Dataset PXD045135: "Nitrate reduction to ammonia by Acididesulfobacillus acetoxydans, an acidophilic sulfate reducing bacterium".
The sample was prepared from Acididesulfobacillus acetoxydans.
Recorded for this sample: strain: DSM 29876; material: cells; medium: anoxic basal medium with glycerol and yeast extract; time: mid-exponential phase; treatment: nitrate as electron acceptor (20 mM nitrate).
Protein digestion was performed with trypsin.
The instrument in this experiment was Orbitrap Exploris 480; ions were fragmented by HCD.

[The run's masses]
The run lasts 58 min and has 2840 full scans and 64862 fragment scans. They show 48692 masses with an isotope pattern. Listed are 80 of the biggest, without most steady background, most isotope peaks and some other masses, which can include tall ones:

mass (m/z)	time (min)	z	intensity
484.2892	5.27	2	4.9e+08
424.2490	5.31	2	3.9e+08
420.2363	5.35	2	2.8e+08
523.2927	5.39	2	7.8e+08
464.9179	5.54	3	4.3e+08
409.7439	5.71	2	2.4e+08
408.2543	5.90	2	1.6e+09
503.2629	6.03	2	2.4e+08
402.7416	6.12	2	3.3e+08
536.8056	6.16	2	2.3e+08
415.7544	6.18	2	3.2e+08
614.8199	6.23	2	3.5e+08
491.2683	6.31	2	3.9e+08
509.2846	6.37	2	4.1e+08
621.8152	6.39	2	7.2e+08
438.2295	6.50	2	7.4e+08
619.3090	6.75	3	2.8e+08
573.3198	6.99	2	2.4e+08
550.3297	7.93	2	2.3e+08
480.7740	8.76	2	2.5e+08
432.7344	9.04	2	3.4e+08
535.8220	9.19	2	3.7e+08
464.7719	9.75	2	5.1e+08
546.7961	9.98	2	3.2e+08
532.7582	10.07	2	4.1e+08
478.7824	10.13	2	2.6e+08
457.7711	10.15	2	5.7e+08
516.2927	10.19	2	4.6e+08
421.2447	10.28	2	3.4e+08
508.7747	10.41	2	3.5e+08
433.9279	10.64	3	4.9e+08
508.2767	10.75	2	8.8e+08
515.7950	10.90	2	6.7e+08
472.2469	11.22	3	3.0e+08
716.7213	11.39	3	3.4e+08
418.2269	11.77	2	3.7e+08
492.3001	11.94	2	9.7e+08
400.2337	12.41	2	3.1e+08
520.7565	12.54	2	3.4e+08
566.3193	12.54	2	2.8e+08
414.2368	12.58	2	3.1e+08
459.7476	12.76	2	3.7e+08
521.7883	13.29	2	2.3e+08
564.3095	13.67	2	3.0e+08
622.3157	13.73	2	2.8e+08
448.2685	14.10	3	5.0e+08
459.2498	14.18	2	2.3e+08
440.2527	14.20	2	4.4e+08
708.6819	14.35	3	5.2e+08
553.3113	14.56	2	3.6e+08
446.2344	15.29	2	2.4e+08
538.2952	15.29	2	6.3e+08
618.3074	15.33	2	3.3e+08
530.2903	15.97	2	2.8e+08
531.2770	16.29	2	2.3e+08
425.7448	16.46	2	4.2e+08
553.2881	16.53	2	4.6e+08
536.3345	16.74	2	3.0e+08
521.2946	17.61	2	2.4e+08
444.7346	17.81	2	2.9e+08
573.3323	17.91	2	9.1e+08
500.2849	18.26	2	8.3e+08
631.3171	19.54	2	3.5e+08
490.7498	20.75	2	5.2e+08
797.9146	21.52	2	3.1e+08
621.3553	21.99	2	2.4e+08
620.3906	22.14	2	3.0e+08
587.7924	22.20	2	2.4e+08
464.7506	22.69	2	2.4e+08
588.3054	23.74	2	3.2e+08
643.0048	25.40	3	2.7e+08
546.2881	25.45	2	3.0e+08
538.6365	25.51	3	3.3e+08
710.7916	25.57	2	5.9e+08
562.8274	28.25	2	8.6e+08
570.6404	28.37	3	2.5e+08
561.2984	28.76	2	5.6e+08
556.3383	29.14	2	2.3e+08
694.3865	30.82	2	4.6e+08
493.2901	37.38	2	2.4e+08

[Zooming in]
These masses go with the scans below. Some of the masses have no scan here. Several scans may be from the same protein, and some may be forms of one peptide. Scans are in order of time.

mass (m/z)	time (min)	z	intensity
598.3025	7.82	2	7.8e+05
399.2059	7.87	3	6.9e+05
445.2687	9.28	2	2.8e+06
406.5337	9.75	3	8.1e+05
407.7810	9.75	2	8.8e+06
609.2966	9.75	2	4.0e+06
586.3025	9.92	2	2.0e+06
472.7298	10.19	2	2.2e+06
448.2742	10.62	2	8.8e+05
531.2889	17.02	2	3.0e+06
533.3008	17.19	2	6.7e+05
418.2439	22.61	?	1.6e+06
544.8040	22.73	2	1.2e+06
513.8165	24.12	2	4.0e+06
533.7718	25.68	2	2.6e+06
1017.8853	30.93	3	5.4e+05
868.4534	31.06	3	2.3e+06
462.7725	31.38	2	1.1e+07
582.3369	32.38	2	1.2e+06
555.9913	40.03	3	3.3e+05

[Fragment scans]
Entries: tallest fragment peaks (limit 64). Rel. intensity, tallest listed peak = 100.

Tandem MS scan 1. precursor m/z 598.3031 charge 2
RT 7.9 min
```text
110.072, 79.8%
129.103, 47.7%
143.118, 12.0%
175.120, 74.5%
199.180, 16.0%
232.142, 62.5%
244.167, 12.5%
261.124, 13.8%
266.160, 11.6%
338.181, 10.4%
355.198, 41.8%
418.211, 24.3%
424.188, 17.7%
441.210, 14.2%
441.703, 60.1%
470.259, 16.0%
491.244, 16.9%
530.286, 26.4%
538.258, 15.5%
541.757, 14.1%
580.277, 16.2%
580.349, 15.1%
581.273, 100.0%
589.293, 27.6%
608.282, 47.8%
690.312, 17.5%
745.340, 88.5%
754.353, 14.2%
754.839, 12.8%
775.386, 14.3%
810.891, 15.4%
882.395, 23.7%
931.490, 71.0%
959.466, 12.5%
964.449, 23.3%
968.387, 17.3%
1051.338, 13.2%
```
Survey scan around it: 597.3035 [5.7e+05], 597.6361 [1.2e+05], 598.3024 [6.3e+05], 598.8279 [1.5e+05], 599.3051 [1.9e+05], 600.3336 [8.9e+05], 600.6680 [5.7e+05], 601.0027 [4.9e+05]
Leading candidate: LTVHHFNDGR (99%)
What each peak is: immonium H 110.072 | y1 175.120 | y2 232.142 | internal-TVH 338.181 | y7++ 441.703 | y8++ 491.244 | y9++ 541.757 | parent-H2O++ 589.293 | y5 608.282 | y6 745.340 | y7 882.395 | b8 964.449

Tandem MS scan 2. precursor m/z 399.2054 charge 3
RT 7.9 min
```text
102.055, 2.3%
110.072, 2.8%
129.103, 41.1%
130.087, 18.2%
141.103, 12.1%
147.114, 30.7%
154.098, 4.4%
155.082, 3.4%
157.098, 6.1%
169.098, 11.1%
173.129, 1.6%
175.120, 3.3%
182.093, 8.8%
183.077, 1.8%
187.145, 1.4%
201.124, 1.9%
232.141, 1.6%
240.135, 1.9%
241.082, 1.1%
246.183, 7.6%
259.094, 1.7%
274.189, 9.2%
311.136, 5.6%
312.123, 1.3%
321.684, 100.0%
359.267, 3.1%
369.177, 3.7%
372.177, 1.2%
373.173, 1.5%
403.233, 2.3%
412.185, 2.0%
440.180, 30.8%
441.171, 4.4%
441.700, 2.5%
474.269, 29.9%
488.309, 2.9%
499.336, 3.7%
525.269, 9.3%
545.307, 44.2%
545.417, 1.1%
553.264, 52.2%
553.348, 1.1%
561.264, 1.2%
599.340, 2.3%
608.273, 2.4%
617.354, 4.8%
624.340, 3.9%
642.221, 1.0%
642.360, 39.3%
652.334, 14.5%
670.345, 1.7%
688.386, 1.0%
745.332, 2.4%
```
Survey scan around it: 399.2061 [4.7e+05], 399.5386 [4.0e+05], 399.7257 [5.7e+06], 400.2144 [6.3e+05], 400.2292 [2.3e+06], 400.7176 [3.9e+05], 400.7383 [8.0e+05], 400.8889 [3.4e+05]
The same neutral mass as scan 1, at another charge and at about the same time. Recurring here: scan 1's y1, y2, y5, y6 and y7++.
Leading candidate: LTVHHFNDGR (90%)
What each peak is: immonium H 110.072 | y1 175.120 | a2 187.145 | y2 232.141 | y6++ 373.173 | y7++ 441.700 | y5 608.273 | y6 745.332
Likely also present: GVPAAEVR, charge 2, m/z 399.73; its peaks: b2 157.098 | y2 274.189 | y3 403.233 | y4 474.269 | b6 525.269 | y5 545.307 | y6 642.360

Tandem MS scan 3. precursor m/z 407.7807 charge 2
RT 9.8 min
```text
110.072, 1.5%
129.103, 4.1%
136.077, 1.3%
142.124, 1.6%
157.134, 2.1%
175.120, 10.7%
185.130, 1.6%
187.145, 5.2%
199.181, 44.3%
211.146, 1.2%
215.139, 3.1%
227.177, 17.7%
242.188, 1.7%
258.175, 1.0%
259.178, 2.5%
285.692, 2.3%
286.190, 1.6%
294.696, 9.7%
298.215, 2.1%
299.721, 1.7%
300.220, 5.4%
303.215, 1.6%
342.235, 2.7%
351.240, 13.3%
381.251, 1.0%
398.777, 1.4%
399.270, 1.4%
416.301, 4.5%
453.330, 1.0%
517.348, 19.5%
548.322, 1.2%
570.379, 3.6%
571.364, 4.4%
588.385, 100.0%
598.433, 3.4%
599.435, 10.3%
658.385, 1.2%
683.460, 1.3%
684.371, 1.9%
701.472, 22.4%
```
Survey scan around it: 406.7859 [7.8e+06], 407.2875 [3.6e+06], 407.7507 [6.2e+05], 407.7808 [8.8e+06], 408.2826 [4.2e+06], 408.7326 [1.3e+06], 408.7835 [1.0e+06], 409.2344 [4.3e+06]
Leading candidate: LLATLKR (99%)
What each peak is: internal-LA-CO 157.134 | y1 175.120 | internal-LA 185.130 | internal-TL-CO 187.145 | a2 199.181 | internal-TL 215.139 | b2 227.177 | internal-LK 242.188 | y4++ 259.178 | y5-H2O++ 285.692 | y2-NH3 286.190 | y5++ 294.696 | b3 298.215 | y2 303.215 | y6-H2O++ 342.235 | y6++ 351.240 | b4-H2O 381.251 | parent-H2O++ 398.777 | parent-NH3++ 399.270 | y3 416.301 | y4 517.348 | y5-H2O 570.379 | y5-NH3 571.364 | y5 588.385 | y6-H2O 683.460 | y6 701.472

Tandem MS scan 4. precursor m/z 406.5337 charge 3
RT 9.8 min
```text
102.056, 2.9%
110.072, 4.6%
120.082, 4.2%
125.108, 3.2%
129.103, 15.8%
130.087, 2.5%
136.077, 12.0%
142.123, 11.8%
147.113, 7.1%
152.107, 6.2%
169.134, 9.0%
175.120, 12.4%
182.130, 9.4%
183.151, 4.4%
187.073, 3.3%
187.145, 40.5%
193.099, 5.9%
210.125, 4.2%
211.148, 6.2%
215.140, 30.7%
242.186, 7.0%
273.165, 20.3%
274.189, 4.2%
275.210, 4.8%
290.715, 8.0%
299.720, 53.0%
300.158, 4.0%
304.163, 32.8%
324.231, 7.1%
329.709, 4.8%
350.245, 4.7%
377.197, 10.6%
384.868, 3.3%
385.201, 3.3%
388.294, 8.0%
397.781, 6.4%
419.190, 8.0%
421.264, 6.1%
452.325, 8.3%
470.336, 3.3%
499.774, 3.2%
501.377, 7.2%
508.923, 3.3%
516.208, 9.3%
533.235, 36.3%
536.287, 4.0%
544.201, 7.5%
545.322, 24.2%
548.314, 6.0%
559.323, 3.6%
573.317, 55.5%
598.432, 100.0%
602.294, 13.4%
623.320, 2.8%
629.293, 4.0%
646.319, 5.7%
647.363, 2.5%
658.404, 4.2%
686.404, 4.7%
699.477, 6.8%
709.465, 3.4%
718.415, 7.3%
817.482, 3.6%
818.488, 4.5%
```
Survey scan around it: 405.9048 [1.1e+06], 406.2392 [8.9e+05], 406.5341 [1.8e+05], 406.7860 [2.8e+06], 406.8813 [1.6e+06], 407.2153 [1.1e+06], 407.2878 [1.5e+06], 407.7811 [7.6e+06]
Leading candidate: YKESSSDFVR (90%)
What each peak is: immonium E 102.056 | immonium F 120.082 | immonium Y 136.077 | y1 175.120 | y2 274.189 | y3 421.264 | y4 536.287 | y5 623.320

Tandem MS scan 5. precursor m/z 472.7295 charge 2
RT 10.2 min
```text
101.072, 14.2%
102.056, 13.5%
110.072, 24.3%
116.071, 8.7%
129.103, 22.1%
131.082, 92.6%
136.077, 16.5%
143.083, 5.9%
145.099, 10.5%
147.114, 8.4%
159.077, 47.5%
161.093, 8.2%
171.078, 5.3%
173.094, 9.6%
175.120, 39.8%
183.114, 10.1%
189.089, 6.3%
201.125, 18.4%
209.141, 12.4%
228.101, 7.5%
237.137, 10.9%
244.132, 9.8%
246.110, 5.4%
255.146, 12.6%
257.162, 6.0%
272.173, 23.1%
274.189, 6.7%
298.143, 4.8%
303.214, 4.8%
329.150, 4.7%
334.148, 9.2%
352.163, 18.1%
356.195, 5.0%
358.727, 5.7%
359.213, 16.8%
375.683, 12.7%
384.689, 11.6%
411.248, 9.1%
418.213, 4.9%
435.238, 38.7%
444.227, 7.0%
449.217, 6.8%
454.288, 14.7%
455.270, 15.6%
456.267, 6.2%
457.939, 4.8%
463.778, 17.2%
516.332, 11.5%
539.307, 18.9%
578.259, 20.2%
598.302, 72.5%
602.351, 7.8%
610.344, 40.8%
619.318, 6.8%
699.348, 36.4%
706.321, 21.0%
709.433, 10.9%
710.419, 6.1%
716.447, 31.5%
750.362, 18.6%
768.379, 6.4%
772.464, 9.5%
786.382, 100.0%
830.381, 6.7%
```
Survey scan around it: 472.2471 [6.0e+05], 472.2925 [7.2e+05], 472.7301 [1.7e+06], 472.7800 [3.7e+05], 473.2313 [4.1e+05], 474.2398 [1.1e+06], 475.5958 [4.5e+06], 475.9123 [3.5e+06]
Leading candidate: SASTYYPR (99%)
What each peak is: a2 131.082 | immonium Y 136.077 | b2 159.077 | internal-ST-CO 161.093 | internal-ST-H2O 171.078 | y1 175.120 | internal-ST 189.089 | b3-H2O 228.101 | b3 246.110 | y2-NH3 255.146 | y2 272.173 | b4-H2O 329.150 | y6-H2O++ 384.689 | y3-NH3 418.213 | y3 435.238 | y4 598.302 | y5 699.348 | y6-H2O 768.379 | y6 786.382
Likely also present: HVDPEQVAQHVR, charge 3, m/z 472.25; its peaks: b2 237.137 | y2 274.189 | b3 352.163 | y3 411.248 | b4 449.217 | y4 539.307 | b5 578.259 | y5 610.344 | b6 706.321

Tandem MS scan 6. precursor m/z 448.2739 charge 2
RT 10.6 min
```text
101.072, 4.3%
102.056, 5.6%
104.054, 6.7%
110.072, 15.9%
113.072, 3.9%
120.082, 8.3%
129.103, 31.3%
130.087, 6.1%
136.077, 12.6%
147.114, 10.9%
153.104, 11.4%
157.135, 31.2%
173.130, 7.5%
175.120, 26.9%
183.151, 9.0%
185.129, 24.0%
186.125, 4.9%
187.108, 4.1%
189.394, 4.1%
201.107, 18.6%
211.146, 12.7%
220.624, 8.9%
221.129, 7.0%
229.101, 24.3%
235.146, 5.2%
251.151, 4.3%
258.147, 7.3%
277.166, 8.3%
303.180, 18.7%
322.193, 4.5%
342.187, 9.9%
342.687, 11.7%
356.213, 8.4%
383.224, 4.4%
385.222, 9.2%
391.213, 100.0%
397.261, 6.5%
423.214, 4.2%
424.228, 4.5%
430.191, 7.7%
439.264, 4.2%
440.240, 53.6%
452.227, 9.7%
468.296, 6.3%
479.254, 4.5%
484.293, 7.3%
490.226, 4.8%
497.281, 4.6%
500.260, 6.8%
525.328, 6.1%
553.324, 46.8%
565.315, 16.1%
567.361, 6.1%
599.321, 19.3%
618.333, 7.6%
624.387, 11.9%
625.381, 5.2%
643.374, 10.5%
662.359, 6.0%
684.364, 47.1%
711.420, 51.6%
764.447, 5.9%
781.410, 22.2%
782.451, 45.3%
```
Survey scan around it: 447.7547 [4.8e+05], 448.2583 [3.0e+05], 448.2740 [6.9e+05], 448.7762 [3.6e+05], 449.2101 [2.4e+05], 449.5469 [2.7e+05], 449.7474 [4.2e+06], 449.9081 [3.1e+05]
Leading candidate: none found
A peptide near this m/z would explain some peaks: LPMIHGAR, charge 2, m/z 447.76; its peaks: y1 175.120 | b2 211.146 | y3 303.180 | b3 342.187 | y5 553.324 | y6 684.364 | y7 781.410

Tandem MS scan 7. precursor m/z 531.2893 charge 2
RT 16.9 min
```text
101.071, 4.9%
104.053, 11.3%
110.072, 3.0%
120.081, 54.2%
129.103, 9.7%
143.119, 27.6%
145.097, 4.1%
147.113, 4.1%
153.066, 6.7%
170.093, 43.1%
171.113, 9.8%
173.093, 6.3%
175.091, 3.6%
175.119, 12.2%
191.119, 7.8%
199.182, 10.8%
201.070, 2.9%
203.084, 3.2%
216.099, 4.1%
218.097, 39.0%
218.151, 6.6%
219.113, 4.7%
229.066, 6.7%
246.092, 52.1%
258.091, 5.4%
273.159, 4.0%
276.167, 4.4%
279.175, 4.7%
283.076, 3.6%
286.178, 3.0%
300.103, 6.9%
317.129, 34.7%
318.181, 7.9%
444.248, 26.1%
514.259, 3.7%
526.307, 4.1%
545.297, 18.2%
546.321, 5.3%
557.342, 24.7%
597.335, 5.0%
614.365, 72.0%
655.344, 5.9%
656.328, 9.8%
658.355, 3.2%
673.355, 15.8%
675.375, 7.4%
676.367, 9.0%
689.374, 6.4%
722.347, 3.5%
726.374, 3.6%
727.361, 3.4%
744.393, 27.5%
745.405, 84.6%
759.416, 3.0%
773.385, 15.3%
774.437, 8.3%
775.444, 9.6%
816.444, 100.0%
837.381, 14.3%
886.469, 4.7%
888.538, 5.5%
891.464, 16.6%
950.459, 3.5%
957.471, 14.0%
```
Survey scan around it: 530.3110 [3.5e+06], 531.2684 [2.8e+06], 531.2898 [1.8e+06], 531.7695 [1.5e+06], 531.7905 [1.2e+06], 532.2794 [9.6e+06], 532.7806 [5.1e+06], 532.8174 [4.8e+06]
Leading candidate: GLFAQTPEAK (99%)
What each peak is: immonium Q 101.071 | immonium F 120.081 | y1-H2O 129.103 | a2 143.119 | y1 147.113 | b2 171.113 | y2 218.151 | b3 318.181 | y4 444.248 | y5 545.297 | y6-H2O 655.344 | y6-NH3 656.328 | y6 673.355 | y7-H2O 726.374 | y7-NH3 727.361 | y7 744.393 | y8 891.464
Likely also present: NMAMGPALTR, charge 2, m/z 531.27; its peaks: y1 175.119 | b2 246.092 | y2 276.167 | b3 317.129 | y5 557.342 | y6 614.365 | y7 745.405 | y8 816.444

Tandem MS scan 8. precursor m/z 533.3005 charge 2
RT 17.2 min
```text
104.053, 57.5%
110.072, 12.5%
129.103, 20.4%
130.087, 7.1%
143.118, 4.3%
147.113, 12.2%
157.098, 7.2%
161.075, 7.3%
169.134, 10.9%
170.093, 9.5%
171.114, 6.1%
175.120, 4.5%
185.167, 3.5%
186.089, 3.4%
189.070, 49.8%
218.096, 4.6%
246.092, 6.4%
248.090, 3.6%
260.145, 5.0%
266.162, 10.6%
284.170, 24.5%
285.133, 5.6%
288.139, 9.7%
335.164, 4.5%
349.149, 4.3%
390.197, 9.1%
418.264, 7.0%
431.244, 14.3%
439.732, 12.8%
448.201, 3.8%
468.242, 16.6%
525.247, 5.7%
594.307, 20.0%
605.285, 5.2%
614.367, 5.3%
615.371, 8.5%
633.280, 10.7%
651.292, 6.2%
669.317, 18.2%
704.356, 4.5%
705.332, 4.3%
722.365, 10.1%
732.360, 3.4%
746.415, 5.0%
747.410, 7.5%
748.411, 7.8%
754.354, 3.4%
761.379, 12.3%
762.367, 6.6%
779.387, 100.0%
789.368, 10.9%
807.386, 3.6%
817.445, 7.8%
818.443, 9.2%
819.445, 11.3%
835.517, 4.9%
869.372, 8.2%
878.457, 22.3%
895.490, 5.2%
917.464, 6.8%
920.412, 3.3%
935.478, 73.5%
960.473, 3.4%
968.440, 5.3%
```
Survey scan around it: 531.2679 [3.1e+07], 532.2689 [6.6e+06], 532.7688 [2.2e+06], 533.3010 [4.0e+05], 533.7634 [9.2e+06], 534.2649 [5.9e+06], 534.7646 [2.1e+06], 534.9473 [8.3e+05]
Leading candidate: not identified
A peptide near this m/z would explain some peaks: MGVGQYFHK, charge 2, m/z 533.76; its peaks: y1 147.113 | b2 189.070 | y2 284.170 | b3 288.139 | y3 431.244 | y4 594.307 | y5 722.365 | y6 779.387 | y7 878.457 | b8 920.412 | y8 935.478

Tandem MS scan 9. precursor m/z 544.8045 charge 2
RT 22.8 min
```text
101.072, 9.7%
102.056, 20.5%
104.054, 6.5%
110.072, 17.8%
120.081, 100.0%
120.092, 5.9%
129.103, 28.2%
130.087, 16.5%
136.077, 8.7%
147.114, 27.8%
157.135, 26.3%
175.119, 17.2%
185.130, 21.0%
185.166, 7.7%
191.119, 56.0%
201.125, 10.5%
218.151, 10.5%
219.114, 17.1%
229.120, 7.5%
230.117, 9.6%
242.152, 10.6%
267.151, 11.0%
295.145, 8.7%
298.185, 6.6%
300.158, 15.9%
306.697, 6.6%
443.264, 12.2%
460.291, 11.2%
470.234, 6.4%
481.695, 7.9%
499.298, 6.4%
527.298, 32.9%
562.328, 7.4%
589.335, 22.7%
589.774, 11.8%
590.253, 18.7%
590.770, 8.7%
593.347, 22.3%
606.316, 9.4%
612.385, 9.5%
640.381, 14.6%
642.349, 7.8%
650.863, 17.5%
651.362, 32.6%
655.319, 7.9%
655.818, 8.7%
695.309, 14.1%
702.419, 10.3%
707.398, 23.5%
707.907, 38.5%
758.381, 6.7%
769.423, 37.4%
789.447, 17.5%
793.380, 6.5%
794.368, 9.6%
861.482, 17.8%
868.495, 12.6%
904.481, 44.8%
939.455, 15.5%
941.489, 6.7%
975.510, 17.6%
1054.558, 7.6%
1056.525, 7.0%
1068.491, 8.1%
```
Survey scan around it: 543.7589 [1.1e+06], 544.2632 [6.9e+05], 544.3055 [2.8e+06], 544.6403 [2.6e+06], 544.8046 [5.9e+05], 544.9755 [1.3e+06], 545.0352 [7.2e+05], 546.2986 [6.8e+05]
Leading candidate: LADSLETALR (99%)
What each peak is: immonium E 102.056 | a2 157.135 | y1 175.119 | b2 185.130 | b3 300.158 | y4-NH3 443.264 | y4 460.291 | y5 589.335 | y6 702.419 | y7 789.447 | y8 904.481 | y9 975.510
Likely also present: LREQLEVLQEGFEHNHAK, charge 4, m/z 545.03; its peaks: y1 147.114 | y2 218.151 | b4 527.298 | y5 606.316 | b5 640.381 | b6 769.423 | b7 868.495 | y8 939.455 | y9 1068.491

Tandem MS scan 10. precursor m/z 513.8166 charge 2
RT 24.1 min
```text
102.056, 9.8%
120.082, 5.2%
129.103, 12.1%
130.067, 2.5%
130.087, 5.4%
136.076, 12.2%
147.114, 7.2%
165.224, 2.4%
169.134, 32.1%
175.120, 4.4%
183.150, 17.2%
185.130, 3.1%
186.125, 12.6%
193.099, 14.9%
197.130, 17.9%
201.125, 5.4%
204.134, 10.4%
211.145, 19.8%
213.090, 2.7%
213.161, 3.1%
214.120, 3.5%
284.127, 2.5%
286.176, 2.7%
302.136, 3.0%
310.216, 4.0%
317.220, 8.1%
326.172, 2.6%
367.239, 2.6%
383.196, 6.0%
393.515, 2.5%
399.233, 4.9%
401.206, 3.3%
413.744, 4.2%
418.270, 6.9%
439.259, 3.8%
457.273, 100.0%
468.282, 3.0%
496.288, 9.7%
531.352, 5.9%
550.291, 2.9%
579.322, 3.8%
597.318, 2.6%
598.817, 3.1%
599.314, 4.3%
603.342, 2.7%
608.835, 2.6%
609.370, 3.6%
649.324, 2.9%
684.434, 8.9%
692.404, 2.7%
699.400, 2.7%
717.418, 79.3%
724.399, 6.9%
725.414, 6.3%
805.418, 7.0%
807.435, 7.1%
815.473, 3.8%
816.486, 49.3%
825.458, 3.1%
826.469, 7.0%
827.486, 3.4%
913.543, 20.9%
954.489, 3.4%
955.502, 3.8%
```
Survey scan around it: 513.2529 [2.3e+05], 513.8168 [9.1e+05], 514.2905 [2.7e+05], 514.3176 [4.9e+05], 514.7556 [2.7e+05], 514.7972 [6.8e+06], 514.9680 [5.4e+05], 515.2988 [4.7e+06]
Leading candidate: LPVGELTLGK (99%)
What each peak is: immonium E 102.056 | y1-H2O 129.103 | y1-NH3 130.087 | y1 147.114 | internal-PV-CO 169.134 | a2 183.150 | y2-H2O 186.125 | internal-PV 197.130 | y2 204.134 | b2 211.145 | b3 310.216 | y3 317.220 | b4 367.239 | internal-PVGE 383.196 | internal-GELT 401.206 | y4 418.270 | y9++ 457.273 | y5 531.352 | b6 609.370 | b7-H2O 692.404 | y7-H2O 699.400 | y7 717.418 | y8 816.486 | y9 913.543

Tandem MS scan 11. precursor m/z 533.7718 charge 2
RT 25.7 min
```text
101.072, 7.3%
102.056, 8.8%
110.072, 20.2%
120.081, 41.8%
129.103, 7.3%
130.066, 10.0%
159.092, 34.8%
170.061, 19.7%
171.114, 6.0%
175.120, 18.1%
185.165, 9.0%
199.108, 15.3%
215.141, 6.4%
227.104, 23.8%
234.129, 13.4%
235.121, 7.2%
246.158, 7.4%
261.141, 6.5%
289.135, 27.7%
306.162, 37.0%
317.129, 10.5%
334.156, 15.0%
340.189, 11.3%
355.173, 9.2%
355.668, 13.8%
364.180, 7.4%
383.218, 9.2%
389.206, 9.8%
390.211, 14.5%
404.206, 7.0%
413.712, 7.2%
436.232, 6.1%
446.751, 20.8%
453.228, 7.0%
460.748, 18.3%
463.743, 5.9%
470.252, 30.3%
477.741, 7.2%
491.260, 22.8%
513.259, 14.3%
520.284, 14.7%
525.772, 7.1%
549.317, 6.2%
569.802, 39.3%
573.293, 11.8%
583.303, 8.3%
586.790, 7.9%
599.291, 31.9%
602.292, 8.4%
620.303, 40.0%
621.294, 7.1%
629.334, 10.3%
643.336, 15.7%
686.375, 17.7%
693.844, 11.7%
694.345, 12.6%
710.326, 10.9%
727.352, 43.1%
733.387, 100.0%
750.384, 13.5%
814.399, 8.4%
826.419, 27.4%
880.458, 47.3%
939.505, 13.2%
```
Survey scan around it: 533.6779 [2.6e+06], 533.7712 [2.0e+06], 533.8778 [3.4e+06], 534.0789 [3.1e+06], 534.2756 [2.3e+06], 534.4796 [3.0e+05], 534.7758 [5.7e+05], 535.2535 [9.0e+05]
Leading candidate: WFLETSQR (99%)
What each peak is: immonium Q 101.072 | immonium E 102.056 | immonium F 120.081 | immonium W 159.092 | y1 175.120 | a2 306.162 | b2 334.156 | y3 390.211 | y4 491.260 | y5-H2O 602.292 | y5 620.303 | y6 733.387 | y7 880.458
Likely also present: IGAGHLHPHFAFVDPELVQESHAR, charge 5, m/z 533.68; its peaks: b2 171.114 | y2 246.158 | y3 383.218 | b5 436.232 | y4 470.252 | b6 549.317 | y5 599.291 | b7 686.375 | y6 727.352 | y7 826.419 | y8 939.505

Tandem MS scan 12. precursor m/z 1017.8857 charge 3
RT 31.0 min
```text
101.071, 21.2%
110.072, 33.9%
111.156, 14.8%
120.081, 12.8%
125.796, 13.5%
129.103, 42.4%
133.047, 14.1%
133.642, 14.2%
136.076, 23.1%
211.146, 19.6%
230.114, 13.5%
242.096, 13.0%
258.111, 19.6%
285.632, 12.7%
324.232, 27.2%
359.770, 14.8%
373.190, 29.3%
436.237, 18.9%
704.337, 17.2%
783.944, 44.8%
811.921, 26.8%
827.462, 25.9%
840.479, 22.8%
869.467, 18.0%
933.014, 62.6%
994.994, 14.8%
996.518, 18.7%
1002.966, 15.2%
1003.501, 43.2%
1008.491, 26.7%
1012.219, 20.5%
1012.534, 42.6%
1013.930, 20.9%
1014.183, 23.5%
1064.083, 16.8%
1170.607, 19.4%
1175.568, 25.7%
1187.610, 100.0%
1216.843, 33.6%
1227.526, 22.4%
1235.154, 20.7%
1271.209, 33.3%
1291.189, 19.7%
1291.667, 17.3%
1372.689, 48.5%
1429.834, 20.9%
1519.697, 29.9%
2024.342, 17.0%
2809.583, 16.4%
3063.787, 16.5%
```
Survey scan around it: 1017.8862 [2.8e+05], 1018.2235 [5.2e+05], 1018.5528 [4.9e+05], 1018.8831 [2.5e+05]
Leading candidate: KLQTLQDVGLGYIHLGQPATTLSGGEAQR (90%)
What each peak is: immonium Q 101.071 | immonium H 110.072 | immonium Y 136.076 | internal-GEA 258.111 | y7 704.337 | b14++ 783.944 | y16++ 811.921 | b7 827.462 | b15++ 840.479 | b17++ 933.014 | parent-NH3+++ 1012.219 | y23++ 1170.607 | y12 1187.610 | y25++ 1291.189 | y14 1372.689 | b13 1429.834

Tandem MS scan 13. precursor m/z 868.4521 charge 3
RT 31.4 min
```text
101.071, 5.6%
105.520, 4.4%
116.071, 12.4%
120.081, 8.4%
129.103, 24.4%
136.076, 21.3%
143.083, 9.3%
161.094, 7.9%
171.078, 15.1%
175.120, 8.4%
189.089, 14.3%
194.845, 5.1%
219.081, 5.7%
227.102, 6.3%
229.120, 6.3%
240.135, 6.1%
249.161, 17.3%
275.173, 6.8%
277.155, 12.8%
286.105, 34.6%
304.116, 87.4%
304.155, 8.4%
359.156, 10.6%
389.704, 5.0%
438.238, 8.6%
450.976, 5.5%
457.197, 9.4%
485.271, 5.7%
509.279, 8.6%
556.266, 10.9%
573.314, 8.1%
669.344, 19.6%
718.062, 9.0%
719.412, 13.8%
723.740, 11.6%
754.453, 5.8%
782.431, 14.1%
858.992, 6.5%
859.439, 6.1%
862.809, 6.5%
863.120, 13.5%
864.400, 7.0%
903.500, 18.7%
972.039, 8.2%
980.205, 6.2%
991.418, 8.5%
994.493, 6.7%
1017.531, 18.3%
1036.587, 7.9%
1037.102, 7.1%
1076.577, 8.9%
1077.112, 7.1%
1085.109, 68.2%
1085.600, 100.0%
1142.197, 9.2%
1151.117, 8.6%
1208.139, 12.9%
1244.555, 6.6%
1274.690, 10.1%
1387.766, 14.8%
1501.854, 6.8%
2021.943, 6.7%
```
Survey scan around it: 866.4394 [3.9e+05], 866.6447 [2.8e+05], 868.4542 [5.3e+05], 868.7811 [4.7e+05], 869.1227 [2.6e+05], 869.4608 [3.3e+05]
Leading candidate: STDMPETEVLIIEKNPSPLAYGAK (99%)
What each peak is: y1-H2O 129.103 | immonium Y 136.076 | a2 161.094 | b2-H2O 171.078 | b2 189.089 | internal-PE 227.102 | internal-EV 229.120 | y3 275.173 | b3-H2O 286.105 | b3 304.116 | y4 438.238 | internal-PETE 457.197 | internal-IEKN 485.271 | y5 509.279 | internal-PETEV 556.266 | y11++ 573.314 | y7 719.412 | y9 903.500 | y18++ 972.039 | y10 1017.531 | y19++ 1036.587 | y20-NH3++ 1076.577 | y20++ 1085.109 | y22++ 1208.139 | y12 1274.690 | y13 1387.766

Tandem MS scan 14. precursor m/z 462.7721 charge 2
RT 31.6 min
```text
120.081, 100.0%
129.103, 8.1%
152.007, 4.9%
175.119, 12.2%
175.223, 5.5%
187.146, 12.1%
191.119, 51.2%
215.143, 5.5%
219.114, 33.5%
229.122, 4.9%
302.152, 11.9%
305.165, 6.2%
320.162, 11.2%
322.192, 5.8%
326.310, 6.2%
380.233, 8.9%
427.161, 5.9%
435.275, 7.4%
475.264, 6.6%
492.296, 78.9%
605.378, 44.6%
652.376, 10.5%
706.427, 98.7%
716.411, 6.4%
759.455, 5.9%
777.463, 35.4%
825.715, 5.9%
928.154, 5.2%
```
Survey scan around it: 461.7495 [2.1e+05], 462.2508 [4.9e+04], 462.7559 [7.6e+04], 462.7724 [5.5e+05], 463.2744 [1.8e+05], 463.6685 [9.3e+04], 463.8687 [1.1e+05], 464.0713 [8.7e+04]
Leading candidate: FATLGLFR (99%)
What each peak is: immonium F 120.081 | y1 175.119 | a2 191.119 | b2 219.114 | b3-H2O 302.152 | y2-NH3 305.165 | b3 320.162 | y2 322.192 | y7-H2O++ 380.233 | y3 435.275 | y4-NH3 475.264 | y4 492.296 | y5 605.378 | y6 706.427 | y7-H2O 759.455 | y7 777.463

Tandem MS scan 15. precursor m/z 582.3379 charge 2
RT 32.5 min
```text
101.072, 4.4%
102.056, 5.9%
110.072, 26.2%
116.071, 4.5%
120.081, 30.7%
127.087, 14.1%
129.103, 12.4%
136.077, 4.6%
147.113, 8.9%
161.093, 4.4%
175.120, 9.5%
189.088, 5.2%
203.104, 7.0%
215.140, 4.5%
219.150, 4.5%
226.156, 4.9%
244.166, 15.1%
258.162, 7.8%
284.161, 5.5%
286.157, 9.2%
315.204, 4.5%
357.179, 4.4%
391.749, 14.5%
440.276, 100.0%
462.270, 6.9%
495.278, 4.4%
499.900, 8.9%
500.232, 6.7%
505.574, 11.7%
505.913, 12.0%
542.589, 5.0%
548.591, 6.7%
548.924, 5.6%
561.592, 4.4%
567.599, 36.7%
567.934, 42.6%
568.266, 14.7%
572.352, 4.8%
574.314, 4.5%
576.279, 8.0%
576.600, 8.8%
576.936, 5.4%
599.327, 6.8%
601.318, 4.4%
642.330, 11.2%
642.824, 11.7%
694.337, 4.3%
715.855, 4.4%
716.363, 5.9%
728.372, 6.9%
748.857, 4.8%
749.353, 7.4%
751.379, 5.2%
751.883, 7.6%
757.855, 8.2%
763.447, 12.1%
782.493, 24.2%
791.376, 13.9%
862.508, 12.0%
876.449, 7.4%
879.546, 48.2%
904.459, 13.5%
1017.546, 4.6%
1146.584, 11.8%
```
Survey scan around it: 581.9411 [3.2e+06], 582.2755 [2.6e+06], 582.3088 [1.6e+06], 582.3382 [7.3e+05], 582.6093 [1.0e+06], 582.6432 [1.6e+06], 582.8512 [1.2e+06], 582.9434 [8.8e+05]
Leading candidate: STLVNELIFK (90%)
What each peak is: immonium E 102.056 | immonium F 120.081 | y1-H2O 129.103 | y1 147.113 | a2 161.093 | b2 189.088 | b3-H2O 284.161 | y6 763.447 | y7 862.508
Likely also present: FDDRVTGLLEHFAPK, charge 3, m/z 582.31; its peaks: y2 244.166 | y3 315.204 | y4 462.270 | y6 728.372 | b7 791.376 | b8 904.459 | b9 1017.546 | b10 1146.584

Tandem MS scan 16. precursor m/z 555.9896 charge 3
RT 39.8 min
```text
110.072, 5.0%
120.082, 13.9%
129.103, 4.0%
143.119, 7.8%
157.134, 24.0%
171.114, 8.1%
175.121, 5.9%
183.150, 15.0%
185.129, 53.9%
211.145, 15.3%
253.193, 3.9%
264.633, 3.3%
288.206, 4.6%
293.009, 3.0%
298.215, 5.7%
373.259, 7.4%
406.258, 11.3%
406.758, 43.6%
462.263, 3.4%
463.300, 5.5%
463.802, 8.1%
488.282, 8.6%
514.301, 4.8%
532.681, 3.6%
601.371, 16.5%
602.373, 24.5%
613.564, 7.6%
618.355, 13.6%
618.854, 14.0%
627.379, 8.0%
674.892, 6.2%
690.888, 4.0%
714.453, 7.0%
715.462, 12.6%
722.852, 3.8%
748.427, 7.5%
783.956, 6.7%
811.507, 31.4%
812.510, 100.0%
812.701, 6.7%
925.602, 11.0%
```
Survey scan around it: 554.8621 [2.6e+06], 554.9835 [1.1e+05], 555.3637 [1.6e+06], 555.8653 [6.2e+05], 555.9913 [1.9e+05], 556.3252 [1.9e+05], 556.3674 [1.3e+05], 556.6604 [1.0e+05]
Leading candidate: VAFLGGPLHFLPELR (99%)
What each peak is: immonium H 110.072 | immonium F 120.082 | a2 143.119 | b2 171.114 | y1 175.121 | y2 288.206 | b5 488.282 | y4 514.301 | y11++ 618.355 | y11++ iso1 618.854 | y5 627.379 | y12++ 674.892 | y13++ 748.427 | y14++ 783.956
Likely also present: ALLPILDVVR, charge 2, m/z 554.86; its peaks: b2 185.129 | b3 298.215 | y3 373.259 | y5 601.371 | y6 714.453 | y7 811.507

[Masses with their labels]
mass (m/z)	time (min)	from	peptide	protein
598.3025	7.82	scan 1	LTVHHFNDGR	CoA-substrate-specific enzyme activase domain protein (A0A8S0W230)
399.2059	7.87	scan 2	LTVHHFNDGR	CoA-substrate-specific enzyme activase domain protein (A0A8S0W230)
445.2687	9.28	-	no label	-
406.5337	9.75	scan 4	YKESSSDFVR	uvrA
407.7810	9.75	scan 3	LLATLKR	uvrA
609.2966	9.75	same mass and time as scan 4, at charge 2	YKESSSDFVR	uvrA
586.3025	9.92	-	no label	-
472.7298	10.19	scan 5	SASTYYPR	uvrA
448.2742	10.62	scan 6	no label	-
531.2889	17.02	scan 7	GLFAQTPEAK	uvrA
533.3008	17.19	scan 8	no label	-
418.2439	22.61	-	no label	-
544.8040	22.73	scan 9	LADSLETALR	uvrA
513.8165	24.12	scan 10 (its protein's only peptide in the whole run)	LPVGELTLGK	FlgN protein (A0A8S0X7C1) (rests on one peptide)
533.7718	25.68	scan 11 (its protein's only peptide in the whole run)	WFLETSQR	WYL domain (A0A8S0W6Y5) (rests on one peptide)
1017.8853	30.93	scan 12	KLQTLQDVGLGYIHLGQPATTLSGGEAQR	uvrA
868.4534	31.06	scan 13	STDMPETEVLIIEKNPSPLAYGAK	Aldehyde oxidase and xanthine dehydrogenase, a/b hammerhead domain protein (A0A8S0WR06)
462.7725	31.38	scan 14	FATLGLFR	Aldehyde oxidase and xanthine dehydrogenase, a/b hammerhead domain protein (A0A8S0WR06)
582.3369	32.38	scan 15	STLVNELIFK	uvrA
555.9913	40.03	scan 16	VAFLGGPLHFLPELR	CoA-substrate-specific enzyme activase domain protein (A0A8S0W230)

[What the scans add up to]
- Scans 1, 2 and 16: 2 peptides of CoA-substrate-specific enzyme activase domain protein (DEACI_0520, A0A8S0W230). These scans cover residues 209-223 and 613-622 of its 1408 residues.
- Scans 3, 4, 5, 7, 9, 12 and 15: 7 peptides of UvrABC system protein A (uvrA, A0A8S0Y1N1). These scans cover residues 219-228, 312-319, 384-393, 526-532, 645-654, 710-719 and 806-834 of its 941 residues.
- Scans 13 and 14: 2 peptides of Aldehyde oxidase and xanthine dehydrogenase, a/b hammerhead domain protein (DEACI_0286, A0A8S0WR06). These scans cover residues 780-811 of its 882 residues.